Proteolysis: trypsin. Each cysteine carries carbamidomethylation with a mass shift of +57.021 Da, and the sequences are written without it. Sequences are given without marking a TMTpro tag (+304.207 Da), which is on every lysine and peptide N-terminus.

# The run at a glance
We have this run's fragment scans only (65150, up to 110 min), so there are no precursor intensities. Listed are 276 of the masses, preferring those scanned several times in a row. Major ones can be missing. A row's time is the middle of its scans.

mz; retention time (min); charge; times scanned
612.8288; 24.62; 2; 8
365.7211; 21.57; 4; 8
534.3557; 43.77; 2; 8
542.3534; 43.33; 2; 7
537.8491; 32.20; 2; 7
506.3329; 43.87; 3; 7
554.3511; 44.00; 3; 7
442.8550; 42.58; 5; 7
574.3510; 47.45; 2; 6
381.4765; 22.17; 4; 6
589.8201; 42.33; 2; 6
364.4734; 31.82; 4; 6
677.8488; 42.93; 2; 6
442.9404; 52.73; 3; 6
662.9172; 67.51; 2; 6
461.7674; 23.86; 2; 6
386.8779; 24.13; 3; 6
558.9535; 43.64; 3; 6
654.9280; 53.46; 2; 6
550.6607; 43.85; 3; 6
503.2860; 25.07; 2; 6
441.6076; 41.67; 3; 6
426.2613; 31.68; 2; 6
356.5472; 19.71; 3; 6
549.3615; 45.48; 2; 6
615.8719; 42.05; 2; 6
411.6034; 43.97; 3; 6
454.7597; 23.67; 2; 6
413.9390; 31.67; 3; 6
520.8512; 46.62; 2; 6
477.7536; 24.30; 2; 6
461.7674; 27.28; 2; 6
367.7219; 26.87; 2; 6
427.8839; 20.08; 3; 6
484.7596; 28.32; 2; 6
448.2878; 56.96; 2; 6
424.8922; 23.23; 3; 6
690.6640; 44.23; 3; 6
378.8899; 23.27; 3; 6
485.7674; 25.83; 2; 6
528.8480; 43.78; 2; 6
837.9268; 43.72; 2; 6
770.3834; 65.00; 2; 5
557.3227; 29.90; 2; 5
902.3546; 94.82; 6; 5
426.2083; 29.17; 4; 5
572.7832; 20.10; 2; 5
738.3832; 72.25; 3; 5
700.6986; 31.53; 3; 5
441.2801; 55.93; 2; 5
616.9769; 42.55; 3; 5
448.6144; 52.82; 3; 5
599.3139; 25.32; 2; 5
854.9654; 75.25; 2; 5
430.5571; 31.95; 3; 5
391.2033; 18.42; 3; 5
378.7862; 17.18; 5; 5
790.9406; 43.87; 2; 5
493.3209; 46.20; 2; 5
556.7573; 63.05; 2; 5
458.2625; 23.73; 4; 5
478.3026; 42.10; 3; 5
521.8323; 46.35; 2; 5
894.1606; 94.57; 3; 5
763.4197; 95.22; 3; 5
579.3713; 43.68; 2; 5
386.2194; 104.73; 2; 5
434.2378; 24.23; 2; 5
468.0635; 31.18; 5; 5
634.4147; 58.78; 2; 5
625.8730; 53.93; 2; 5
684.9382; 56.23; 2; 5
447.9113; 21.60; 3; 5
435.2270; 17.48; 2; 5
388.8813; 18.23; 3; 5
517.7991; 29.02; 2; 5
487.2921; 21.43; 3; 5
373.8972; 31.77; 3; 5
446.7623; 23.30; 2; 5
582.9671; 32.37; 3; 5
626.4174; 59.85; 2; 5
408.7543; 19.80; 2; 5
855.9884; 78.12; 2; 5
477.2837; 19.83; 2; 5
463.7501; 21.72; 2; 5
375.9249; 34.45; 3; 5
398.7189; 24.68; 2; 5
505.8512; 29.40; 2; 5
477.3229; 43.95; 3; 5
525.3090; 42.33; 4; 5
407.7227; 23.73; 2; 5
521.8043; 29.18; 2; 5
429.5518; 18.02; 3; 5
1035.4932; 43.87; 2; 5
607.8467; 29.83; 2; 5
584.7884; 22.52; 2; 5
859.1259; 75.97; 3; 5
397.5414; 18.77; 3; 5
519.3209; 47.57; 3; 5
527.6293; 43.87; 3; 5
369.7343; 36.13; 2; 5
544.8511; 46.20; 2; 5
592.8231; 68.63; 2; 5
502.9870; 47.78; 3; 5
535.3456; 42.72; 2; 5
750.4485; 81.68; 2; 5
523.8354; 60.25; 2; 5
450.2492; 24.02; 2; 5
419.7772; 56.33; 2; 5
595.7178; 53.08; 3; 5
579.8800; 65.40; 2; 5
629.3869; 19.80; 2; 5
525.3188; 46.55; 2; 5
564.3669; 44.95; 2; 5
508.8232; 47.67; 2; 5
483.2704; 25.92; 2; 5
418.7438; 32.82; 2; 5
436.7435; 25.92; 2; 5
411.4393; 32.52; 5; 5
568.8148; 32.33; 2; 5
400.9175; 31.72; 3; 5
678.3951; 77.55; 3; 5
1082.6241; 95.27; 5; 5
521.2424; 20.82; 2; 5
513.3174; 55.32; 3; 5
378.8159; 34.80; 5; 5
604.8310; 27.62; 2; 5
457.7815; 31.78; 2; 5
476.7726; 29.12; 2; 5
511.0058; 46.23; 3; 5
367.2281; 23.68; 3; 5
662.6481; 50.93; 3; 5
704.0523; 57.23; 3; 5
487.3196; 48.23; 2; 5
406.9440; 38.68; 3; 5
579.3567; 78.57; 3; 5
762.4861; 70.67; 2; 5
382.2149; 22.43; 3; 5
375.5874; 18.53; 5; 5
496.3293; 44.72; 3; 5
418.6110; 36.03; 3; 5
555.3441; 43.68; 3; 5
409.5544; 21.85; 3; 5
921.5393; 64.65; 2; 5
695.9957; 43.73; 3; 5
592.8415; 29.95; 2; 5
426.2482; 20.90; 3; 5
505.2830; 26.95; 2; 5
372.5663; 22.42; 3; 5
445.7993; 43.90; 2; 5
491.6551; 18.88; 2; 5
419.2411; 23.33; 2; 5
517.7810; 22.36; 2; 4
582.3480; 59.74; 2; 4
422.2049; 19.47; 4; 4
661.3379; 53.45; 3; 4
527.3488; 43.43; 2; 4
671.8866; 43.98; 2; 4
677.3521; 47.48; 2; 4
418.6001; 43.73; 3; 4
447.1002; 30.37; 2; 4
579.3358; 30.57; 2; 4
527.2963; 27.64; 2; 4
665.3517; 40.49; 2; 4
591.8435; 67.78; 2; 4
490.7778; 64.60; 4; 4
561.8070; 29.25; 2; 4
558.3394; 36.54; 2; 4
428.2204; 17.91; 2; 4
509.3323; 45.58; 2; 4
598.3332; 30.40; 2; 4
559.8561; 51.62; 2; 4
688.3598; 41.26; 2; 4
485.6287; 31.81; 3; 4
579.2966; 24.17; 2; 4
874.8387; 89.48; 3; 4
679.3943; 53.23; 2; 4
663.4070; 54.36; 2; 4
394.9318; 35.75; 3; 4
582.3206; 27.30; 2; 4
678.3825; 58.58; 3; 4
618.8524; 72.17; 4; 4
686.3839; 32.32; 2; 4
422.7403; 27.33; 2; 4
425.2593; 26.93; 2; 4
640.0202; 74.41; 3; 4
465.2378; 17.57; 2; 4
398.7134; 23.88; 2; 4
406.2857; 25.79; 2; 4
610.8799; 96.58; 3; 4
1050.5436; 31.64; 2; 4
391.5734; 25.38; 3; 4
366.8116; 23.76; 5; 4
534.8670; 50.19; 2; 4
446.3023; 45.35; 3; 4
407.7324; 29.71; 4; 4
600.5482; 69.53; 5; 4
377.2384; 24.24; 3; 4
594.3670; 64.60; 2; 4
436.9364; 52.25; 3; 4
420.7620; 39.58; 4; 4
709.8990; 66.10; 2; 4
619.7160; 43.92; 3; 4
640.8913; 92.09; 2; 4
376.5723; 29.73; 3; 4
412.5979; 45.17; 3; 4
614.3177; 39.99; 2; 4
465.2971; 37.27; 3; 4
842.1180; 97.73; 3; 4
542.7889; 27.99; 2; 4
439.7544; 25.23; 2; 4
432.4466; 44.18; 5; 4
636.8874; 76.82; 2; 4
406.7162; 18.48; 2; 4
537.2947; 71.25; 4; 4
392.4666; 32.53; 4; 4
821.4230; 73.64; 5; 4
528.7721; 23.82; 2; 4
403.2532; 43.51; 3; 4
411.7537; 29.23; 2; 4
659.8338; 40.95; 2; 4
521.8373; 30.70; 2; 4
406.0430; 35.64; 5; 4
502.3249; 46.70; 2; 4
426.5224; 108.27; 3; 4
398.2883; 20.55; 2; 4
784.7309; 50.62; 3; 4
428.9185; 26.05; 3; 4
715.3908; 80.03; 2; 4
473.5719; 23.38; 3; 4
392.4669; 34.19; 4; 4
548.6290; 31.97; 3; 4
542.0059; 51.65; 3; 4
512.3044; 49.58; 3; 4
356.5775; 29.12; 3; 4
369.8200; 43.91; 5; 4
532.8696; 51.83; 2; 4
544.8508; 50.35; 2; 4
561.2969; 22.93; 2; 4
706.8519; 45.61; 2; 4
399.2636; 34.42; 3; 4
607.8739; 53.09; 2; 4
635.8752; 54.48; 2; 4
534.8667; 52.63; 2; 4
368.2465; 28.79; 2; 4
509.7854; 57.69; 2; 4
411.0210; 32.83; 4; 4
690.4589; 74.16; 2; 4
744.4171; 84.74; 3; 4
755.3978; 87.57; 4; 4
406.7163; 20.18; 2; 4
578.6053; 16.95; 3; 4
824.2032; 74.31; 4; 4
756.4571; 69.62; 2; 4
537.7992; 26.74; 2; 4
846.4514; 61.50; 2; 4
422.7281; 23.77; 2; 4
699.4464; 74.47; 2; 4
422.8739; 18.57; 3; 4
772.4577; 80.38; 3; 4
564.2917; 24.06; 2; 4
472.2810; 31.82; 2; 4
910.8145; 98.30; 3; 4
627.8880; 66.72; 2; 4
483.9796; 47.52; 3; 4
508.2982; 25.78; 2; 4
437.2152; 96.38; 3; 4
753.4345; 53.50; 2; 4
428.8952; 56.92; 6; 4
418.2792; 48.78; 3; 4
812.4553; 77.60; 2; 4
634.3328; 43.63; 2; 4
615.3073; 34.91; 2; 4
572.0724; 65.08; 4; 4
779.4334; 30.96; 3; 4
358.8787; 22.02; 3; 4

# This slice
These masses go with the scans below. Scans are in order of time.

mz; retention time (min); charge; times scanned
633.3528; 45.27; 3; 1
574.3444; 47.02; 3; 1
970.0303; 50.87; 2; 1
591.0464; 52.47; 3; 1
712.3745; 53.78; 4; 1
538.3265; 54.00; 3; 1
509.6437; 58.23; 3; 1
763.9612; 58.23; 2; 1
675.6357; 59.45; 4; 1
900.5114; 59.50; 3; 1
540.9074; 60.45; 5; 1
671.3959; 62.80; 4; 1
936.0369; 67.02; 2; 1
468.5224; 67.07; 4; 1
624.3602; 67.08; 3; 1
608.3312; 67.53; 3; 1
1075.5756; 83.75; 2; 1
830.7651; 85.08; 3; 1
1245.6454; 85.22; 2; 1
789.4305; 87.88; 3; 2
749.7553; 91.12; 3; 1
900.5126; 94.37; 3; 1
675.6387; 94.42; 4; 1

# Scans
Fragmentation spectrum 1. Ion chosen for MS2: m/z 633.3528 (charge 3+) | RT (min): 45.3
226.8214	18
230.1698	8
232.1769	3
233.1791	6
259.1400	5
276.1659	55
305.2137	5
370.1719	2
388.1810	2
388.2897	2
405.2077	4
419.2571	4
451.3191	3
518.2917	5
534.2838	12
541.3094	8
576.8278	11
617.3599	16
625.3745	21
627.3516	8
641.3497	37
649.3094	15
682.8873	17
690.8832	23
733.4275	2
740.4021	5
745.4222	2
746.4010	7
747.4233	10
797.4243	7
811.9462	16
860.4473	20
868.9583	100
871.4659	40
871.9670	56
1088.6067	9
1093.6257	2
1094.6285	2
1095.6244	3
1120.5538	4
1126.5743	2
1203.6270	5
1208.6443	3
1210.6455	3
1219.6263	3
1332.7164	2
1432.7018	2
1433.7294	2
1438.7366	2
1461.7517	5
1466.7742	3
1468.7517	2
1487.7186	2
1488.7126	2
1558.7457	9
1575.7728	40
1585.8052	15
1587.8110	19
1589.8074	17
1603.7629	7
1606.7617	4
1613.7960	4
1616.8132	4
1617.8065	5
Annotation: 276.17 (y2 +TR) | 405.21 (y3 +E) | 518.29 (y4 +I) | 617.36 (y5 +V) | 746.40 (y6 +E) | 625.37 (y8++ +KA) | 682.89 (y9++ +D) | 740.40 (y10++ +D) | 419.26 (b1 +N) | 534.28 (b2 +D) | 649.31 (b3 +D) | 541.31 (b4++ +K) | 576.83 (b5++ +A) | 641.35 (b6++ +E) | 690.88 (b7++ +V) | 747.42 (b8++ +I) | 811.95 (b9++ +E) | 259.14 (y2-NH3) | 388.18 (y3-NH3) | 627.35 (prec-H2O+++) | 305.21 (cleaved tag)
Suggested sequence: NDDKAEVIETR (confidence 99%)

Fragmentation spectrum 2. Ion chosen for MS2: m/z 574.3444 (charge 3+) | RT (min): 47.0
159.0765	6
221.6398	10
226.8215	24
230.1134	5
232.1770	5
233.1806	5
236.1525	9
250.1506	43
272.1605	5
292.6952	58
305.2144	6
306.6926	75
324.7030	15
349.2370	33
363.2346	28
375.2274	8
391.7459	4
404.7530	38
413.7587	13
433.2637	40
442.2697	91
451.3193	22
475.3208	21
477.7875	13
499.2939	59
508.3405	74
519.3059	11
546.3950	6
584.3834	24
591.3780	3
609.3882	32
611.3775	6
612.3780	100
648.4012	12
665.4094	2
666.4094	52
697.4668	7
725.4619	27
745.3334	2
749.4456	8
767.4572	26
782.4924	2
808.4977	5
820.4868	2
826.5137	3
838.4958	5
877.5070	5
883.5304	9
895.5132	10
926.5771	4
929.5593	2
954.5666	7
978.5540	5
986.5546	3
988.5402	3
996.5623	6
Annotation: 451.32 (y1 +K) | 508.34 (y2 +G) | 609.39 (y3 +T) | 666.41 (y4 +G) | 767.46 (y5 +T) | 838.50 (y6 +A) | 895.51 (y7 +G) | 996.56 (y8 +T) | 442.27 (b1 +H) | 221.64 (b1++) | 499.29 (b2 +G) | 250.15 (b2++) | 612.38 (b3 +L) | 306.69 (b3++) | 725.46 (b4 +I) | 363.23 (b4++) | 826.51 (b5 +T) | 413.76 (b5++) | 883.53 (b6 +G) | 954.57 (b7 +A) | 477.79 (b7++) | 591.38 (y3-H2O) | 648.40 (y4-H2O) | 324.70 (y4-H2O++) | 749.45 (y5-H2O) | 375.23 (y5-H2O++) | 820.49 (y6-H2O) | 877.51 (y7-H2O) | 978.55 (y8-H2O) | 808.50 (b5-H2O) | 404.75 (b5-H2O++) | 433.26 (b6-H2O++) | 519.31 (b8-H2O++) | 584.38 (a3) | 697.47 (a4) | 926.58 (a7) | 159.08 (internal-TG) | 230.11 (internal-TGA) | 272.16 (internal-ITG) | 305.21 (cleaved tag)
Suggested sequence: HGLITGATGTGK (confidence 99%)

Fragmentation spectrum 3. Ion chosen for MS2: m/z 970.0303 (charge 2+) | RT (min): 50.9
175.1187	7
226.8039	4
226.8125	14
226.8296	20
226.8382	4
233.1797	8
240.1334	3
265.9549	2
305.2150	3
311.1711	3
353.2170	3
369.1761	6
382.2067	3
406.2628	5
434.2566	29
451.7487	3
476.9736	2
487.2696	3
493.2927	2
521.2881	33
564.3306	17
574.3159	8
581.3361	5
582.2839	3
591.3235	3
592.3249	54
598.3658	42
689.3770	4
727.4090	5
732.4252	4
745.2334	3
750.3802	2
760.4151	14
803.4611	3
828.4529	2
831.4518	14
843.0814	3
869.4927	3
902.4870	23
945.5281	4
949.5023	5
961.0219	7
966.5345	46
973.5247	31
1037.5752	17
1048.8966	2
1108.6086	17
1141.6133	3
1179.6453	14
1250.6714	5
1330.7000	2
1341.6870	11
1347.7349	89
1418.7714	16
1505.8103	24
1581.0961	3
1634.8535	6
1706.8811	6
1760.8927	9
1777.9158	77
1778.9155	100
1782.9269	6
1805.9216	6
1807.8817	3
Annotation: 175.12 (y1 +R) | 598.37 (y6) | 727.41 (y7 +Q(deam)) | 966.53 (y10 +PAA) | 1037.58 (y11 +A) | 1108.61 (y12 +A) | 1179.65 (y13 +A) | 1250.67 (y14 +A) | 1347.73 (y15 +P) | 1418.77 (y16 +A) | 1505.81 (y17 +S) | 434.26 (b1 +E) | 521.29 (b2 +S) | 592.32 (b3 +A) | 689.38 (b4 +P) | 760.42 (b5 +A) | 831.45 (b6 +A) | 902.49 (b7 +A) | 973.52 (b8 +A) | 1141.61 (b10 +PA) | 1341.69 (b12 +AQ(deam)) | 581.34 (y6-NH3) | 949.50 (y10-NH3) | 1330.70 (y15-NH3) | 574.32 (b3-H2O) | 406.26 (a1) | 493.29 (a2) | 564.33 (a3) | 803.46 (a6) | 945.53 (a8) | 961.02 (prec-H2O++) | 240.13 (internal-APA) | 311.17 (internal-APAA) | 353.22 (internal-PALA) | 369.18 (internal-PAAQ(deam)) | 382.21 (internal-PAAAA) | 305.22 (cleaved tag)
Suggested sequence: ESAPAAAAPAAQ(deam)PALAAR (confidence 99%)

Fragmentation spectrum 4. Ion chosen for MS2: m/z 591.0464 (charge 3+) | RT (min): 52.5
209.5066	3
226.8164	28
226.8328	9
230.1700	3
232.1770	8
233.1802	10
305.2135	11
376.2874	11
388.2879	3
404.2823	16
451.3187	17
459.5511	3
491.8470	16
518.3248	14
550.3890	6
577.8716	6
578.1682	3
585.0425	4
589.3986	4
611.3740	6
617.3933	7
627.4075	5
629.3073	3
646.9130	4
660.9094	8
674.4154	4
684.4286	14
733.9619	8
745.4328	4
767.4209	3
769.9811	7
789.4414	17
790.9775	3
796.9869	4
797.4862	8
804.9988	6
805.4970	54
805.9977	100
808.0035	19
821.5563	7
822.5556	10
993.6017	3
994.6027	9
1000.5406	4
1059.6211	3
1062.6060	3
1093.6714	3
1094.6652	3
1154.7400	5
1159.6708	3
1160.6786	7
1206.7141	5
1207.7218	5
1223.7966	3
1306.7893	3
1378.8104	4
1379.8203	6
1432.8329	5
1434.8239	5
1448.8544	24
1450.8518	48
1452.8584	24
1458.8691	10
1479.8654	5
Annotation: 451.32 (y1 +K) | 550.39 (y2 +V) | 491.85 (y3++ +K) | 1154.74 (y5 +GD) | 577.87 (y5++) | 627.41 (y6++ +V) | 684.43 (y7++ +N) | 404.28 (b1 +V) | 518.32 (b2 +N) | 617.39 (b3 +V) | 674.42 (b4 +G) | 789.44 (b5 +D) | 611.37 (b6++ +K) | 660.91 (b7++ +V) | 376.29 (a1) | 589.40 (a3) | 585.04 (prec-H2O+++) | 305.21 (cleaved tag)
Suggested sequence: VNVGDKVK (confidence 99%)

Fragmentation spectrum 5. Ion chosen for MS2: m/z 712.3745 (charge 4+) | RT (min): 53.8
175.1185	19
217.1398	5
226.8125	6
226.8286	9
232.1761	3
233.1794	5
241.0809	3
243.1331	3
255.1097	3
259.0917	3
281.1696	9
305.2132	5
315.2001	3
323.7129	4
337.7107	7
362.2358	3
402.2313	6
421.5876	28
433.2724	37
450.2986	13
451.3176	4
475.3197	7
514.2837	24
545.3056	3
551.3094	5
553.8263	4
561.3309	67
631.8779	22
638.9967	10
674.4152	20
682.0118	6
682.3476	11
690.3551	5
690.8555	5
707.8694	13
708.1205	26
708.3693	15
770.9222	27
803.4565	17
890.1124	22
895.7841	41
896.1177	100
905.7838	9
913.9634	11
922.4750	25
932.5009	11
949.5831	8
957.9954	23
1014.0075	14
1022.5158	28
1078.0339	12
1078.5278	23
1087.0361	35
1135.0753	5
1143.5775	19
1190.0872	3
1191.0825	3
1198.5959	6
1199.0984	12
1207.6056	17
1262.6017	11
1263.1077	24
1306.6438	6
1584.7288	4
Annotation: 175.12 (y1 +R) | 545.31 (y4 +LQE) | 553.83 (y6++ +EK) | 631.88 (y7++ +R) | 421.59 (y7+++) | 770.92 (y9++ +YD) | 514.28 (y9+++) | 922.48 (y12++ +TSD) | 958.00 (y13++ +A) | 639.00 (y13+++) | 1022.52 (y14++ +E) | 682.01 (y14+++) | 1087.04 (y15++ +E) | 1143.58 (y16++ +I) | 1207.61 (y17++ +Q) | 433.27 (b1 +Q) | 561.33 (b2 +Q) | 674.42 (b3 +I) | 803.46 (b4 +E) | 932.50 (b5 +E) | 1306.64 (b9) | 1584.73 (b11 +YD) | 913.96 (y12-NH3++) | 1014.01 (y14-NH3++) | 1078.03 (y15-H2O++) | 1078.53 (y15-NH3++) | 1198.60 (y17-H2O++) | 1199.10 (y17-NH3++) | 707.87 (prec-H2O++++) | 708.12 (prec-NH3++++) | 241.08 (internal-EE-H2O) | 243.13 (internal-IE) | 259.09 (internal-EE) | 305.21 (cleaved tag) | 682.35 (y14+++ 13C) | 708.37 (prec-NH3++++ 13C)
Suggested sequence: QQIEEATSDYDREKLQER (confidence 99%)

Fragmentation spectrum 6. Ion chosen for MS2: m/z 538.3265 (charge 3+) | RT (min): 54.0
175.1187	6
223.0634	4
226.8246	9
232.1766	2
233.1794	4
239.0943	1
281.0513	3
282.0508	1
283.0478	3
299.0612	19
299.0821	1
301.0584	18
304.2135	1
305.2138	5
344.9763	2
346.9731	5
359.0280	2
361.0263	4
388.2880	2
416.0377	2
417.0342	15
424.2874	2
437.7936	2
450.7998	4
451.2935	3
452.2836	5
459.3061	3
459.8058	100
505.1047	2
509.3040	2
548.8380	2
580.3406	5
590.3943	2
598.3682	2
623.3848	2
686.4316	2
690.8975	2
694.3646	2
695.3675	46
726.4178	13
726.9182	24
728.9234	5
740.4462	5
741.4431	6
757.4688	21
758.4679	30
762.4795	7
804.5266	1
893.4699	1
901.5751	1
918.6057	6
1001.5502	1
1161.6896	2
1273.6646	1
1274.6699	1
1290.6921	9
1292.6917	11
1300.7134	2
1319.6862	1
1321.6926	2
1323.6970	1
Annotation: 175.12 (y1 +R) | 304.21 (y2++ +K) | 918.61 (y5 +PTL) | 459.81 (y5++) | 1161.69 (y8 +GAD) | 452.28 (b1 +F) | 509.30 (b2 +G) | 580.34 (b3 +A) | 695.37 (b4 +D) | 893.47 (b6 +PT) | 590.39 (y2-NH3) | 804.53 (y4-NH3) | 901.58 (y5-NH3) | 450.80 (y5-H2O++) | 451.29 (y5-NH3++) | 424.29 (a1) | 305.21 (cleaved tag)
Suggested sequence: FGADPTLKR (confidence 99%)

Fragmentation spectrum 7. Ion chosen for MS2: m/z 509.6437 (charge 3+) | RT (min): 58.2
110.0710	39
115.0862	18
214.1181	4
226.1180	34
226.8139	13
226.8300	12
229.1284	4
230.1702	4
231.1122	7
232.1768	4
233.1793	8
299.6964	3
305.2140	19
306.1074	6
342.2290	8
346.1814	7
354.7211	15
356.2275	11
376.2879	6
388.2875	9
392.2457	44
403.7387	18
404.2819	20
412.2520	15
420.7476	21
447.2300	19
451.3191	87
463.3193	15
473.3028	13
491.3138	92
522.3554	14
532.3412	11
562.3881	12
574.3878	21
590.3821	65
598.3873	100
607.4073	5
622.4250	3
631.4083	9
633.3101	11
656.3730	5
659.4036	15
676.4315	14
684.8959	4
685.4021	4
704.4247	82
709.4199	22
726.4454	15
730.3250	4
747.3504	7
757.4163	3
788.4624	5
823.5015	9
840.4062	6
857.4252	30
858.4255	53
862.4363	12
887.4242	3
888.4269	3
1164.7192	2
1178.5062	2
Annotation: 451.32 (y1 +K) | 598.39 (y2 +F) | 299.70 (y2++) | 726.45 (y3 +Q) | 823.50 (y4 +P) | 412.25 (y4++) | 392.25 (b1 +S) | 491.31 (b2 +V) | 590.38 (b3 +V) | 704.42 (b4 +N) | 709.42 (y3-NH3) | 403.74 (y4-NH3++) | 473.30 (b2-H2O) | 463.32 (a2) | 562.39 (a3) | 676.43 (a4) | 214.12 (internal-VN) | 226.12 (internal-PQ) | 305.21 (cleaved tag)
Suggested sequence: SVVNPQFK (confidence 99%)
Looks chimeric with: VIGHEYFHNWTGNR [z=4] - 346.18 (y3) | 447.23 (y4) | 574.39 (b3) | 633.31 (y5) | 747.35 (y6)

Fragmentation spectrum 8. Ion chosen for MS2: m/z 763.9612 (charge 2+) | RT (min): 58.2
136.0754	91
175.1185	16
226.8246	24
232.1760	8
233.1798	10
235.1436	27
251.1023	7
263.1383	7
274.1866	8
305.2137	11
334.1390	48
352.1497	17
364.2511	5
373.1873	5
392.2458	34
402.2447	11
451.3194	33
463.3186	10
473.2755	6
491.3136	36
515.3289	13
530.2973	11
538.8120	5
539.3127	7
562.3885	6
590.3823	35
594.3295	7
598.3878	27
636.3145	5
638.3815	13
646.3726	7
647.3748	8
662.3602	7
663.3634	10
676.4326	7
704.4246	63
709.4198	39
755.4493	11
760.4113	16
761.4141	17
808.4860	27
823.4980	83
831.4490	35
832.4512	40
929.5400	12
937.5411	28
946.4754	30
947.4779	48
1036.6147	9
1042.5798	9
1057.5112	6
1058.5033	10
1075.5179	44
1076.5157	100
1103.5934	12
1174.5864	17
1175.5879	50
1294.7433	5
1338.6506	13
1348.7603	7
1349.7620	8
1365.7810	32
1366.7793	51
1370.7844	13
Same neutral mass as scan 7, at another charge and at about the same time. The peaks in common include scan 7's b1, b2, b3, b4, y1, y2 and y4.
Annotation: 451.32 (y1 +K) | 598.39 (y2 +F) | 823.50 (y4 +PQ) | 937.54 (y5 +N) | 1036.61 (y6 +V) | 392.25 (b1 +S) | 491.31 (b2 +V) | 590.38 (b3 +V) | 704.42 (b4 +N) | 929.54 (b6 +PQ) | 709.42 (y3-NH3) | 364.25 (a1) | 463.32 (a2) | 562.39 (a3) | 676.43 (a4) | 755.45 (prec-NH3++) | 373.19 (internal-PQF) | 305.21 (cleaved tag)
Suggested sequence: SVVNPQFK (confidence 99%)

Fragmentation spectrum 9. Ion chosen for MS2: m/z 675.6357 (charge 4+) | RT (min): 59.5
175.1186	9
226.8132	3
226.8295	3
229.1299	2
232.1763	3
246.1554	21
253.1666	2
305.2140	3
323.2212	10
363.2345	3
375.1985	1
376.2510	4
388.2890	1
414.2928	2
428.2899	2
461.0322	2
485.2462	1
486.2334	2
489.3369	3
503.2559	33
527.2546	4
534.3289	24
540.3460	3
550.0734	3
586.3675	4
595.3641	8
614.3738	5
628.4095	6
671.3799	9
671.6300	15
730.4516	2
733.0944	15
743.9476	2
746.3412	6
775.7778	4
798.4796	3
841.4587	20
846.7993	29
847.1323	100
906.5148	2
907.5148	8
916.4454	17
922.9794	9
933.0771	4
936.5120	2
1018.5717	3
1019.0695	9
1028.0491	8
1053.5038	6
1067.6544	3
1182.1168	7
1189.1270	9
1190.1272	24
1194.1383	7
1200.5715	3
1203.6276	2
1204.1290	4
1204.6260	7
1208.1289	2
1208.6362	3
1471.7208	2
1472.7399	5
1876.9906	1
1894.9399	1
Annotation: 175.12 (y1 +R) | 246.16 (y2 +A) | 375.20 (y3 +E) | 503.26 (y4 +Q) | 746.34 (y6 +QD) | 916.45 (y8 +GL) | 1053.50 (y9 +H) | 527.25 (y9++) | 1200.57 (y10 +F) | 922.98 (y13++ +PDK) | 1028.05 (y15++ +PL) | 376.25 (b1 +A) | 489.34 (b2 +L) | 323.22 (b3++ +R) | 428.29 (b5++ +PL) | 1067.65 (b7 +PD) | 534.33 (b7++) | 595.36 (b10+++ +KFH) | 614.37 (b11+++ +G) | 733.09 (b14+++ +LQD) | 775.78 (b15+++ +Q) | 229.13 (y2-NH3) | 485.25 (y4-H2O) | 486.23 (y4-NH3) | 628.41 (b3-NH3) | 363.23 (b4-NH3++) | 671.38 (prec-NH3++++) | 305.21 (cleaved tag) | 671.63 (prec-NH3++++ 13C)
Suggested sequence: ALRPLPDKFHGLQDQEAR (confidence 99%)

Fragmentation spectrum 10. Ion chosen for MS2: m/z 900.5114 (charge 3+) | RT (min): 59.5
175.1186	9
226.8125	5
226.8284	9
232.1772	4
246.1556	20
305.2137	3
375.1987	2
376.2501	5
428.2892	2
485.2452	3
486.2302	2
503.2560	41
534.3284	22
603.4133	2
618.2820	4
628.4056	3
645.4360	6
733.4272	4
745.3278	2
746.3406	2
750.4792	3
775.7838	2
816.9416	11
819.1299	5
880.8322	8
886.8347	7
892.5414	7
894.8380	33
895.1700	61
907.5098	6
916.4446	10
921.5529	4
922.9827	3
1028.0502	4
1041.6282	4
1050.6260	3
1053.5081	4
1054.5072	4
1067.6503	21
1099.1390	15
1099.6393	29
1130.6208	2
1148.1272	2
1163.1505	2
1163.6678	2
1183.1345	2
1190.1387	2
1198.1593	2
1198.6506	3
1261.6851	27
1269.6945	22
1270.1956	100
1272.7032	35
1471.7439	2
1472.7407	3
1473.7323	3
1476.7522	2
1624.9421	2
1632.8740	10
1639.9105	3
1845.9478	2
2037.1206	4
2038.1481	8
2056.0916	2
The same neutral mass as scan 9, at another charge and at about the same time. Shared peaks include scan 9's y2, y3, y4, y6, y8, y9, y13++ and y15++.
Annotation: 175.12 (y1 +R) | 246.16 (y2 +A) | 375.20 (y3 +E) | 503.26 (y4 +Q) | 618.28 (y5 +D) | 746.34 (y6 +Q) | 916.44 (y8 +GL) | 1053.51 (y9 +H) | 1632.87 (y11 +KF) | 816.94 (y11++) | 922.98 (y13++ +PD) | 1028.05 (y15++ +PL) | 376.25 (b1 +A) | 645.44 (b3 +LR) | 428.29 (b5++ +PL) | 1067.65 (b7 +PD) | 534.33 (b7++) | 750.48 (b8++ +K) | 892.54 (b10++ +FH) | 1041.63 (b13++ +GLQ) | 1099.14 (b14++ +D) | 485.25 (y4-H2O) | 486.23 (y4-NH3) | 628.41 (b3-NH3) | 1050.63 (b7-NH3) | 894.84 (prec-NH3+++) | 305.21 (cleaved tag) | 895.17 (prec-NH3+++ 13C) | 1054.51 (y9 13C) | 1099.64 (b14++ 13C)
Suggested sequence: ALRPLPDKFHGLQDQEAR (confidence 99%)

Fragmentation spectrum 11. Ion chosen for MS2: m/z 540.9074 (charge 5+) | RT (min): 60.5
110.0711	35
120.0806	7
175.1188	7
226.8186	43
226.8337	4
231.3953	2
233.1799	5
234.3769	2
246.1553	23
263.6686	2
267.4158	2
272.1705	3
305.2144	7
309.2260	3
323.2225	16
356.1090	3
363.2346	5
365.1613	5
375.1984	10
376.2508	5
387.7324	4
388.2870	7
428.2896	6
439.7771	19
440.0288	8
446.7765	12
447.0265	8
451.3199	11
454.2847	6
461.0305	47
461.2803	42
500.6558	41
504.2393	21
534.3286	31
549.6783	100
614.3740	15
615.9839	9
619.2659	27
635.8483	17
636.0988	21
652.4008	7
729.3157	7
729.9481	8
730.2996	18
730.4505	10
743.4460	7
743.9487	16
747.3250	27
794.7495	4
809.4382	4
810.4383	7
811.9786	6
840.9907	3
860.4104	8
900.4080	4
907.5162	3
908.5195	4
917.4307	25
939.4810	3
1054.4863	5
Relative to scan 9, the neutral mass is about 0.99 Da heavier. Shared peaks include that scan's b1, b3++, b5++, b7++, b11+++, y1, y2 and y3. Shifted by that mass: that scan's y4 to 504.24, y6 to 747.33, y8 to 917.43, y9 to 1054.49.
Annotation: 175.12 (y1 +R) | 246.16 (y2 +A) | 375.20 (y3 +E) | 504.24 (y4 +Q(deam)) | 619.27 (y5 +D) | 747.33 (y6 +Q) | 860.41 (y7 +L) | 917.43 (y8 +G) | 1054.49 (y9 +H) | 615.98 (y13+++) | 376.25 (b1 +A) | 323.22 (b3++ +LR) | 428.29 (b5++ +PL) | 534.33 (b7++ +PD) | 500.66 (b8+++ +K) | 549.68 (b9+++ +F) | 614.37 (b11+++ +HG) | 729.32 (y6-H2O) | 730.30 (y6-NH3) | 365.16 (y6-H2O++) | 900.41 (y8-NH3) | 363.23 (b4-NH3++) | 110.07 (immonium H) | 120.08 (immonium F) | 305.21 (cleaved tag)
Suggested sequence: ALRPLPDKFHGLQDQ(deam)EAR (confidence 99%)

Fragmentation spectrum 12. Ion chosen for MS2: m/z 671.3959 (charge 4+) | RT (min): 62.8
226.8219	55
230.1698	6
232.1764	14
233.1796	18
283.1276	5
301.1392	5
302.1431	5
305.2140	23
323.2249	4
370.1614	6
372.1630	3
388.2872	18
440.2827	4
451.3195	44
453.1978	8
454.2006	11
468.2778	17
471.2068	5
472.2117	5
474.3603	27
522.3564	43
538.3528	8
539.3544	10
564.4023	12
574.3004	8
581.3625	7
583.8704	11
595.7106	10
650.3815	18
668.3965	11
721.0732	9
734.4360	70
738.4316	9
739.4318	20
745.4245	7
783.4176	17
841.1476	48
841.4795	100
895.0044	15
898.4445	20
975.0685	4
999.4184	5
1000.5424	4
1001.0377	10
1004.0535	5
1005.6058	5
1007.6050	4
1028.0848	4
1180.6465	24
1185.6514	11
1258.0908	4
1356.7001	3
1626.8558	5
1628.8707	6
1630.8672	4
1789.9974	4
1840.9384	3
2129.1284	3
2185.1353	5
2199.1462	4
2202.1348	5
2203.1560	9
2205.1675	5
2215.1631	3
Annotation: 451.32 (y1 +K) | 522.36 (y2 +A) | 734.44 (y4 +PD) | 583.87 (y5++ +K) | 595.71 (y7+++ +KW) | 468.28 (b1 +Y) | 581.36 (b2 +L) | 668.40 (b3 +S) | 783.42 (b4 +D) | 898.44 (b5 +D) | 975.07 (b8++ +KWK) | 650.38 (b8+++) | 721.07 (b10+++ +PD) | 440.28 (a1) | 305.21 (cleaved tag)
Suggested sequence: YLSDDKWKPDAK (confidence 99%)

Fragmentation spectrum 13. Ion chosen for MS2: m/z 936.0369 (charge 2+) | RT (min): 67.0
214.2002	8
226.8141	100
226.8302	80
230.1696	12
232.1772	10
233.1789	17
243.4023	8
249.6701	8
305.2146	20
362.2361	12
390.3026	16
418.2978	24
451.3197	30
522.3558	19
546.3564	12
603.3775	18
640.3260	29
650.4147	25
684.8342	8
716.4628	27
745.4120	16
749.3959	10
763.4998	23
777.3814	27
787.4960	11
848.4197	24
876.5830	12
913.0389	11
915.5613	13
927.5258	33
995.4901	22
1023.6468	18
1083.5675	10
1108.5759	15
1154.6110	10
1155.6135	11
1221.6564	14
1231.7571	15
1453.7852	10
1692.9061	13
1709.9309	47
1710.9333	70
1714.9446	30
Annotation: 451.32 (y1 +K) | 522.36 (y2 +A) | 650.41 (y3 +Q) | 763.50 (y4 +L) | 876.58 (y5 +L) | 1023.65 (y6 +F) | 1231.76 (y8 +HA) | 362.24 (b1 +G) | 640.33 (b3 +YD) | 777.38 (b4 +H) | 848.42 (b5 +A) | 995.49 (b6 +F) | 1108.58 (b7 +L) | 1221.66 (b8 +L) | 927.53 (prec-NH3++) | 305.21 (cleaved tag)
Suggested sequence: GYDHAFLLQAK (confidence 99%)

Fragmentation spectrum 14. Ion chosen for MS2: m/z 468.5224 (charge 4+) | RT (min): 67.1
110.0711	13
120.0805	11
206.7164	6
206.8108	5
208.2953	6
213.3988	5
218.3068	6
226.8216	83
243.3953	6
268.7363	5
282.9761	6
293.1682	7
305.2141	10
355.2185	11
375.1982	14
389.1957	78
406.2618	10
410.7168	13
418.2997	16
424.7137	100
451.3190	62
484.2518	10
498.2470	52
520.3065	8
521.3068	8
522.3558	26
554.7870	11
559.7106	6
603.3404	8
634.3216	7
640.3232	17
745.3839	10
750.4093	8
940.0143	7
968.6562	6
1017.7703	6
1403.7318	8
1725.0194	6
Same neutral mass as scan 13, at another charge and at about the same time. The peaks in common include that scan's b3, y1 and y2.
Annotation: 451.32 (y1 +K) | 522.36 (y2 +A) | 640.32 (b3 +GYD) | 389.20 (b4++ +H) | 424.71 (b5++ +A) | 498.25 (b6++ +F) | 554.79 (b7++ +L) | 1403.73 (b10-NH3) | 110.07 (immonium H) | 120.08 (immonium F) | 305.21 (cleaved tag)
Suggested sequence: GYDHAFLLQAK (confidence 99%)

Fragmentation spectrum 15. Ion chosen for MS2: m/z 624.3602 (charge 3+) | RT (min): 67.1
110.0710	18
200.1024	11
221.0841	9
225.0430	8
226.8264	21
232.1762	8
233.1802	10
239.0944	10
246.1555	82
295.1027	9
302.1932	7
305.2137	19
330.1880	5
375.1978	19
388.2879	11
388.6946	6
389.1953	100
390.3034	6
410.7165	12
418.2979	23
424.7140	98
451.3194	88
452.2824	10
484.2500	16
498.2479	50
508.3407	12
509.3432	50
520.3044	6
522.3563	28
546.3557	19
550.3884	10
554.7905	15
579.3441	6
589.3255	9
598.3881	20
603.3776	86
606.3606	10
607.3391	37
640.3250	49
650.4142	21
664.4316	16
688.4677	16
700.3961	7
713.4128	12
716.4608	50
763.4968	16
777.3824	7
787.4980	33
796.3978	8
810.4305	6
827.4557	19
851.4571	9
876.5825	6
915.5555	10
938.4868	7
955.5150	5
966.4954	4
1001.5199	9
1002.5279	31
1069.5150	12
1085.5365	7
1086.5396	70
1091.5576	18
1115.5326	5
Same neutral mass as scan 13, at another charge and at about the same time. Shared peaks include scan 13's b3, b4, y1, y2, y3, y4 and y5.
Annotation: 451.32 (y1 +K) | 522.36 (y2 +A) | 650.41 (y3 +Q) | 763.50 (y4 +L) | 876.58 (y5 +L) | 640.33 (b3 +GYD) | 777.38 (b4 +H) | 389.20 (b4++) | 424.71 (b5++ +A) | 498.25 (b6++ +F) | 554.79 (b7++ +L) | 110.07 (immonium H) | 305.21 (cleaved tag)
Suggested sequence: GYDHAFLLQAK (confidence 99%)

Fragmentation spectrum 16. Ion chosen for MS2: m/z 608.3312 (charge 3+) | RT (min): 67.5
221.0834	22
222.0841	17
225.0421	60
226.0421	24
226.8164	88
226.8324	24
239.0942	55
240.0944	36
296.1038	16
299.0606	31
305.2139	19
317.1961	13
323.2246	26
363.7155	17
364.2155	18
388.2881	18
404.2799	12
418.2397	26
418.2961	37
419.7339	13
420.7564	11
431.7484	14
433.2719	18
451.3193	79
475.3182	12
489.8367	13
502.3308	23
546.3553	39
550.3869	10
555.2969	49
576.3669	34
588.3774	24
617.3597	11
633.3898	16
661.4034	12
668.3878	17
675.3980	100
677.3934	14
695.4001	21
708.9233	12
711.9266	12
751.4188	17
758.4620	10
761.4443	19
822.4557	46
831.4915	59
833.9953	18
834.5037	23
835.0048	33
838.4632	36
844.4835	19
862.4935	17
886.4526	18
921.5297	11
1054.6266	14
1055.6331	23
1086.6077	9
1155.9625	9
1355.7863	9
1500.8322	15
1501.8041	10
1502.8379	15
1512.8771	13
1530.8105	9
Annotation: 317.20 (y3 +AAR) | 418.24 (y4 +T) | 555.30 (y5 +H) | 668.39 (y6 +L) | 886.45 (y8 +AM(ox)) | 418.30 (b1 +L) | 546.36 (b2 +Q) | 675.40 (b3 +E) | 838.46 (b4 +Y) | 751.42 (y7-CH4SO) | 822.46 (y8-CH4SO) | 921.53 (y9-CH4SO) | 305.21 (cleaved tag)
Suggested sequence: LQEYVAM(ox)LHTAAR (confidence 99%)

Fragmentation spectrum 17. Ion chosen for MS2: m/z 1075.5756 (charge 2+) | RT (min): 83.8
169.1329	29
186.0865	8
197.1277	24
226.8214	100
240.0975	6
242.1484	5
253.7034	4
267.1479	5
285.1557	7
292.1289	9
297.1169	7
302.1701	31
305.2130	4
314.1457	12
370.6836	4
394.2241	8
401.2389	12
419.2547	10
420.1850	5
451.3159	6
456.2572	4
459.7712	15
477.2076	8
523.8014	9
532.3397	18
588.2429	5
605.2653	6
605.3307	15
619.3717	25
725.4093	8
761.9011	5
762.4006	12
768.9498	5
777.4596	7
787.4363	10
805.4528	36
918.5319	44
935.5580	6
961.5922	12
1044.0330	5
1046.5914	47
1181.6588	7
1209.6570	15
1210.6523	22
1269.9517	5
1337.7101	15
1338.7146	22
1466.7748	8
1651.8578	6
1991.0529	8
Annotation: 302.17 (y3 +PVS) | 401.24 (y4 +V) | 419.25 (b1 +N) | 532.34 (b2 +L) | 619.37 (b3 +S) | 805.45 (b4 +W) | 918.53 (b5 +L) | 1046.59 (b6 +Q) | 1209.66 (b7 +Y) | 1337.71 (b8 +Q) | 787.44 (b4-H2O) | 777.46 (a4) | 1181.66 (a7) | 285.16 (internal-GQV) | 314.15 (internal-QQG) | 420.19 (internal-QYQ) | 477.21 (internal-YQQG) | 305.21 (cleaved tag) | 1210.65 (b7 13C) | 1338.71 (b8 13C)
Suggested sequence: NLSWLQYQQGQVVPVS (confidence 90%)

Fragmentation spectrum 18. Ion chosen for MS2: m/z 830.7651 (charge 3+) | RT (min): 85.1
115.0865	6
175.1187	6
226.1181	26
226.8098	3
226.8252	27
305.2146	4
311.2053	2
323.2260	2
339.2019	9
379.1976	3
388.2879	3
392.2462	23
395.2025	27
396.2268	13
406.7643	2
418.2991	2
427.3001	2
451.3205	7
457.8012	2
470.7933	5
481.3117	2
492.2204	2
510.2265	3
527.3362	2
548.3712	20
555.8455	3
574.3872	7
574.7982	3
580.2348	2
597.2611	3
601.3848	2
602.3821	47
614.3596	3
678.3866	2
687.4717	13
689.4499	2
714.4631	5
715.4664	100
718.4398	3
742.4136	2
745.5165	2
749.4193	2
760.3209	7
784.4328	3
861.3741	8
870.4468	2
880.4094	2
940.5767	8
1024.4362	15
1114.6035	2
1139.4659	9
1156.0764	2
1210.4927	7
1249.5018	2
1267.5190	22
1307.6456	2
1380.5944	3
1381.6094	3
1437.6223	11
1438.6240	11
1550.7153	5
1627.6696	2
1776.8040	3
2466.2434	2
Annotation: 175.12 (y1 +R) | 395.20 (y3 +GY) | 510.23 (y4 +N(deam)) | 597.26 (y5 +S) | 760.32 (y6 +Y) | 861.37 (y7 +T) | 1024.44 (y8 +Y) | 1139.47 (y9 +D) | 1210.49 (y10 +A) | 1267.52 (y11 +G) | 1380.59 (y12 +L) | 1437.62 (y13 +G) | 1550.72 (y14 +L) | 392.25 (b1 +S) | 602.38 (b3 +PL) | 715.47 (b4 +L) | 940.58 (b6 +PQ) | 492.22 (y4-H2O) | 580.23 (y5-NH3) | 1249.50 (y11-H2O) | 574.39 (a3) | 687.47 (a4) | 226.12 (internal-PQ) | 339.20 (internal-LPQ) | 305.21 (cleaved tag) | 1381.61 (y12 13C) | 1438.62 (y13 13C)
Suggested sequence: SPLLPQLGLGADYTYSN(deam)GYR (confidence 98%)

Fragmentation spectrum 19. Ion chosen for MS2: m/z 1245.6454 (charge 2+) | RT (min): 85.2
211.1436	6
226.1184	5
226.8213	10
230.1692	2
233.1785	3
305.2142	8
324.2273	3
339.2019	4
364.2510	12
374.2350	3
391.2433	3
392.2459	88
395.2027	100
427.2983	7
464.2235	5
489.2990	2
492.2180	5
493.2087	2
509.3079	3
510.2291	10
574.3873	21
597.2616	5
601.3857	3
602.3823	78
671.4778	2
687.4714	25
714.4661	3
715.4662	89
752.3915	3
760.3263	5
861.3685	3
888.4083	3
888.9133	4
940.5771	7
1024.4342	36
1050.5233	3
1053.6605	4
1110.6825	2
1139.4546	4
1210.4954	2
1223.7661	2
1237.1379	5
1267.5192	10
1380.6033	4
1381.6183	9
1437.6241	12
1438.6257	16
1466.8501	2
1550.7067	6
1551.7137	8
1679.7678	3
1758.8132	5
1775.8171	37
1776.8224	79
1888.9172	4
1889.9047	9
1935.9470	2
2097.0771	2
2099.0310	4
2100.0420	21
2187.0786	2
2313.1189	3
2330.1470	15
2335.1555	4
The same neutral mass as scan 18, in a different charge state and at about the same time. Shared peaks include scan 18's y7, y8, y9, y10, y11, y12, y13 and y14.
Annotation: 395.20 (y3 +GYR) | 510.23 (y4 +N(deam)) | 597.26 (y5 +S) | 760.33 (y6 +Y) | 861.37 (y7 +T) | 1024.43 (y8 +Y) | 1139.45 (y9 +D) | 1210.50 (y10 +A) | 1267.52 (y11 +G) | 1380.60 (y12 +L) | 1437.62 (y13 +G) | 1550.71 (y14 +L) | 1775.82 (y16 +PQ) | 888.41 (y16++) | 1888.92 (y17 +L) | 2099.03 (y19 +PL) | 392.25 (b1 +S) | 489.30 (b2 +P) | 602.38 (b3 +L) | 715.47 (b4 +L) | 940.58 (b6 +PQ) | 1053.66 (b7 +L) | 1110.68 (b8 +G) | 1223.77 (b9 +L) | 1466.85 (b12 +GAD) | 492.22 (y4-H2O) | 364.25 (a1) | 574.39 (a3) | 687.47 (a4) | 1237.14 (prec-NH3++) | 211.14 (internal-PL) | 226.12 (internal-PQ) | 324.23 (internal-PLL) | 339.20 (internal-LPQ) | 509.31 (internal-PQLGL) | 305.21 (cleaved tag) | 888.91 (y16++ 13C) | 1438.63 (y13 13C) | 1551.71 (y14 13C)
Suggested sequence: SPLLPQLGLGADYTYSN(deam)GYR (confidence 99%)

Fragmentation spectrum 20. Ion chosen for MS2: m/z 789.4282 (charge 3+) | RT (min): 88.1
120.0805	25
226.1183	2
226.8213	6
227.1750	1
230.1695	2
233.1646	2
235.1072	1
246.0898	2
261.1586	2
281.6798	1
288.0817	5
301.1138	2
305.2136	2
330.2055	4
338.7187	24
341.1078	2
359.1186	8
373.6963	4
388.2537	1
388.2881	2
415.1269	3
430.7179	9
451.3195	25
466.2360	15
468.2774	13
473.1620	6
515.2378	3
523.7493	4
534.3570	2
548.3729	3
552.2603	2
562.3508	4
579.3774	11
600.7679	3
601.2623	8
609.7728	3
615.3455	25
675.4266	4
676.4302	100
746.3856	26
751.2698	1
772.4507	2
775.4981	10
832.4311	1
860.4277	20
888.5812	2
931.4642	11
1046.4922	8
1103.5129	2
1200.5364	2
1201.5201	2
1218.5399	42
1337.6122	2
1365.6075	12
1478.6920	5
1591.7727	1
Annotation: 451.32 (y1 +K) | 579.38 (y2 +Q) | 676.43 (y3 +P) | 338.72 (y3++) | 775.50 (y4 +V) | 388.25 (y4++) | 888.58 (y5 +L) | 468.28 (b1 +Y) | 615.35 (b2 +F) | 746.39 (b3 +M) | 860.43 (b4 +N) | 931.46 (b5 +A) | 1046.49 (b6 +D) | 1103.51 (b7 +G) | 1218.54 (b8 +D) | 1365.61 (b9 +F) | 1478.69 (b10 +L) | 1591.77 (b11 +L) | 562.35 (y2-NH3) | 281.68 (y2-NH3++) | 330.21 (y3-NH3++) | 1200.54 (b8-H2O) | 1201.52 (b8-NH3) | 832.43 (a4) | 1337.61 (a9) | 226.12 (internal-PQ) | 227.18 (internal-LL) | 233.16 (internal-FL-CO) | 246.09 (internal-MN) | 261.16 (internal-FL) | 288.08 (internal-DGD) | 301.11 (internal-NAD) | 359.12 (internal-ADGD) | 120.08 (immonium F) | 305.21 (cleaved tag)
Suggested sequence: YFMNADGDFLLVPQK (confidence 99%)

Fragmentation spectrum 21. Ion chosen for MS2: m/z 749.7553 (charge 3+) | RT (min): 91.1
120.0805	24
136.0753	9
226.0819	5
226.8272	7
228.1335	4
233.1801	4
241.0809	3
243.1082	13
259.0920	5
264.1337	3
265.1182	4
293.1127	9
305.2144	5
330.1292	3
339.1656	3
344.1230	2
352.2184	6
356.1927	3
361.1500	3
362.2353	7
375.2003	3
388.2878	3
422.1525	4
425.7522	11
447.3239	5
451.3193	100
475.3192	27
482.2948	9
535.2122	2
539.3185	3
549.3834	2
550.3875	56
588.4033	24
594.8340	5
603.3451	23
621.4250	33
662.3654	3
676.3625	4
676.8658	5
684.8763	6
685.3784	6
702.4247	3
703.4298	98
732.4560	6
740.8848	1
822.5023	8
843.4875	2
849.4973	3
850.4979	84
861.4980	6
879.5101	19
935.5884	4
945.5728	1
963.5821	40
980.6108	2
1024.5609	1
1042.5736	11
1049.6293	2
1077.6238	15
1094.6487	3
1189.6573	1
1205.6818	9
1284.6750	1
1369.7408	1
Annotation: 451.32 (y1 +K) | 550.39 (y2 +V) | 621.43 (y3 +A) | 879.51 (y5 +EE) | 1042.57 (y6 +Y) | 1284.68 (y8 +NQ) | 362.24 (b1 +G) | 475.32 (b2 +I) | 588.40 (b3 +I) | 703.43 (b4 +D) | 850.50 (b5 +F) | 963.58 (b6 +L) | 1077.62 (b7 +N) | 1205.68 (b8 +Q) | 732.46 (y4-H2O) | 861.50 (y5-H2O) | 1024.56 (y6-H2O) | 945.57 (b6-H2O) | 447.32 (a2) | 822.50 (a5) | 935.59 (a6) | 1049.63 (a7) | 228.13 (internal-LN) | 241.08 (internal-EE-H2O) | 243.11 (internal-NQ) | 259.09 (internal-EE) | 265.12 (internal-YE-CO) | 293.11 (internal-YE) | 330.13 (internal-EEA) | 356.19 (internal-LNQ) | 375.20 (internal-FLN) | 422.15 (internal-YEE) | 535.21 (internal-NQYE) | 120.08 (immonium F) | 136.08 (immonium Y) | 305.21 (cleaved tag)
Suggested sequence: GIIDFLNQYEEAVK (confidence 99%)

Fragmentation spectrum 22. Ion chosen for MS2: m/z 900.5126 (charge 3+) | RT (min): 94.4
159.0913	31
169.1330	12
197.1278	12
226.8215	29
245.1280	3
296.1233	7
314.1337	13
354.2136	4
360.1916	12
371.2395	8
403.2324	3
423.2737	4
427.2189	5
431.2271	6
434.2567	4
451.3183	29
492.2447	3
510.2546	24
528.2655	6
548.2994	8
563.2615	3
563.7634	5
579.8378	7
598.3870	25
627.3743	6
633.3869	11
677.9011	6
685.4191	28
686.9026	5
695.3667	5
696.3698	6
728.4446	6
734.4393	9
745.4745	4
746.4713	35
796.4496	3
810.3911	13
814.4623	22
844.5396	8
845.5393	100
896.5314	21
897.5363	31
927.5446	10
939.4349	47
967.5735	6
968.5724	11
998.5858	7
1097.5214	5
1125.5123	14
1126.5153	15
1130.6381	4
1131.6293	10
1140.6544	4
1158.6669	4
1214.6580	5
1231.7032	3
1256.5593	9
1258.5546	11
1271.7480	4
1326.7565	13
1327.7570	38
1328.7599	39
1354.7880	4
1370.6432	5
Annotation: 451.32 (y1 +K) | 598.39 (y2 +F) | 685.42 (y3 +S) | 814.46 (y4 +E) | 927.54 (y5 +L) | 998.59 (y6 +A) | 1214.66 (y8 +SE) | 633.39 (b3 +NTL) | 746.47 (b4 +I) | 845.54 (b5 +V) | 1158.67 (b8 +PDT) | 1271.75 (b9 +L) | 796.45 (y4-H2O) | 1140.65 (b8-H2O) | 1354.79 (b10-H2O) | 296.12 (internal-PDT-H2O) | 314.13 (internal-PDT) | 427.22 (internal-PDTL) | 528.27 (internal-PDTLT)
Suggested sequence: NTLIVPDTLTLSEALESFK (confidence 99%)
Looks chimeric with: ENFDEWMIPVYAPAPFIPVR [z=3] - 371.24 (y3) | 548.30 (b2) | 695.37 (b3) | 728.44 (y6) | 810.39 (b4) | 896.53 (y8) | 939.43 (b5) | 967.57 (y9) | 1125.51 (b6) | 1130.64 (y10) | 1256.56 (b7) | 1326.76 (y12)

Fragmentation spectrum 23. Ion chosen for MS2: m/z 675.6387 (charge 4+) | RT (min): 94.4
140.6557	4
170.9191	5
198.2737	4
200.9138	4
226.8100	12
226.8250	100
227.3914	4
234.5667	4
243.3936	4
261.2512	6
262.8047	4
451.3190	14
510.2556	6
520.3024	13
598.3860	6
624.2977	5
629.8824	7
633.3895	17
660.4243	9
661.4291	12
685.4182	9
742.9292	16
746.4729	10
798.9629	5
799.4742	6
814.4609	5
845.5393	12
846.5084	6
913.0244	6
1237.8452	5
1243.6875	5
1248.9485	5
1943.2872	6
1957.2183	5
Same neutral mass as scan 22, in a different charge state and at about the same time. The peaks in common include scan 22's b3, b4, b5, y1, y2, y3 and y4.
Annotation: 451.32 (y1 +K) | 598.39 (y2 +F) | 685.42 (y3 +S) | 814.46 (y4 +E) | 520.30 (b2 +NT) | 633.39 (b3 +L) | 746.47 (b4 +I) | 845.54 (b5 +V)
Suggested sequence: NTLIVPDTLTLSEALESFK (confidence 90%)

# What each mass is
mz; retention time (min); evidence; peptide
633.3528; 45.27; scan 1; NDDKAEVIETR
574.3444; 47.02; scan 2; HGLITGATGTGK
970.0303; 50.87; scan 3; ESAPAAAAPAAQ(deam)PALAAR
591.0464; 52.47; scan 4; VNVGDKVK
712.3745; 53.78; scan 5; QQIEEATSDYDREKLQER
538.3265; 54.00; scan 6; FGADPTLKR
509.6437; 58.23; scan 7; SVVNPQFK
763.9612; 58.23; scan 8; SVVNPQFK
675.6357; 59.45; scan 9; ALRPLPDKFHGLQDQEAR
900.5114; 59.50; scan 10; ALRPLPDKFHGLQDQEAR
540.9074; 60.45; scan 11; ALRPLPDKFHGLQDQ(deam)EAR
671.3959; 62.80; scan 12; YLSDDKWKPDAK
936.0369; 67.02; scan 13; GYDHAFLLQAK
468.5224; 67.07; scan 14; GYDHAFLLQAK
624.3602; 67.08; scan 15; GYDHAFLLQAK
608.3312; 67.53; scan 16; LQEYVAM(ox)LHTAAR
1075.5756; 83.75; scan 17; NLSWLQYQQGQVVPVS
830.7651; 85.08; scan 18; SPLLPQLGLGADYTYSN(deam)GYR
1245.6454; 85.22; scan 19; SPLLPQLGLGADYTYSN(deam)GYR
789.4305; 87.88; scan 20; YFMNADGDFLLVPQK
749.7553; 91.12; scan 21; GIIDFLNQYEEAVK
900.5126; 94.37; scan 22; NTLIVPDTLTLSEALESFK
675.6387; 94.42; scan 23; NTLIVPDTLTLSEALESFK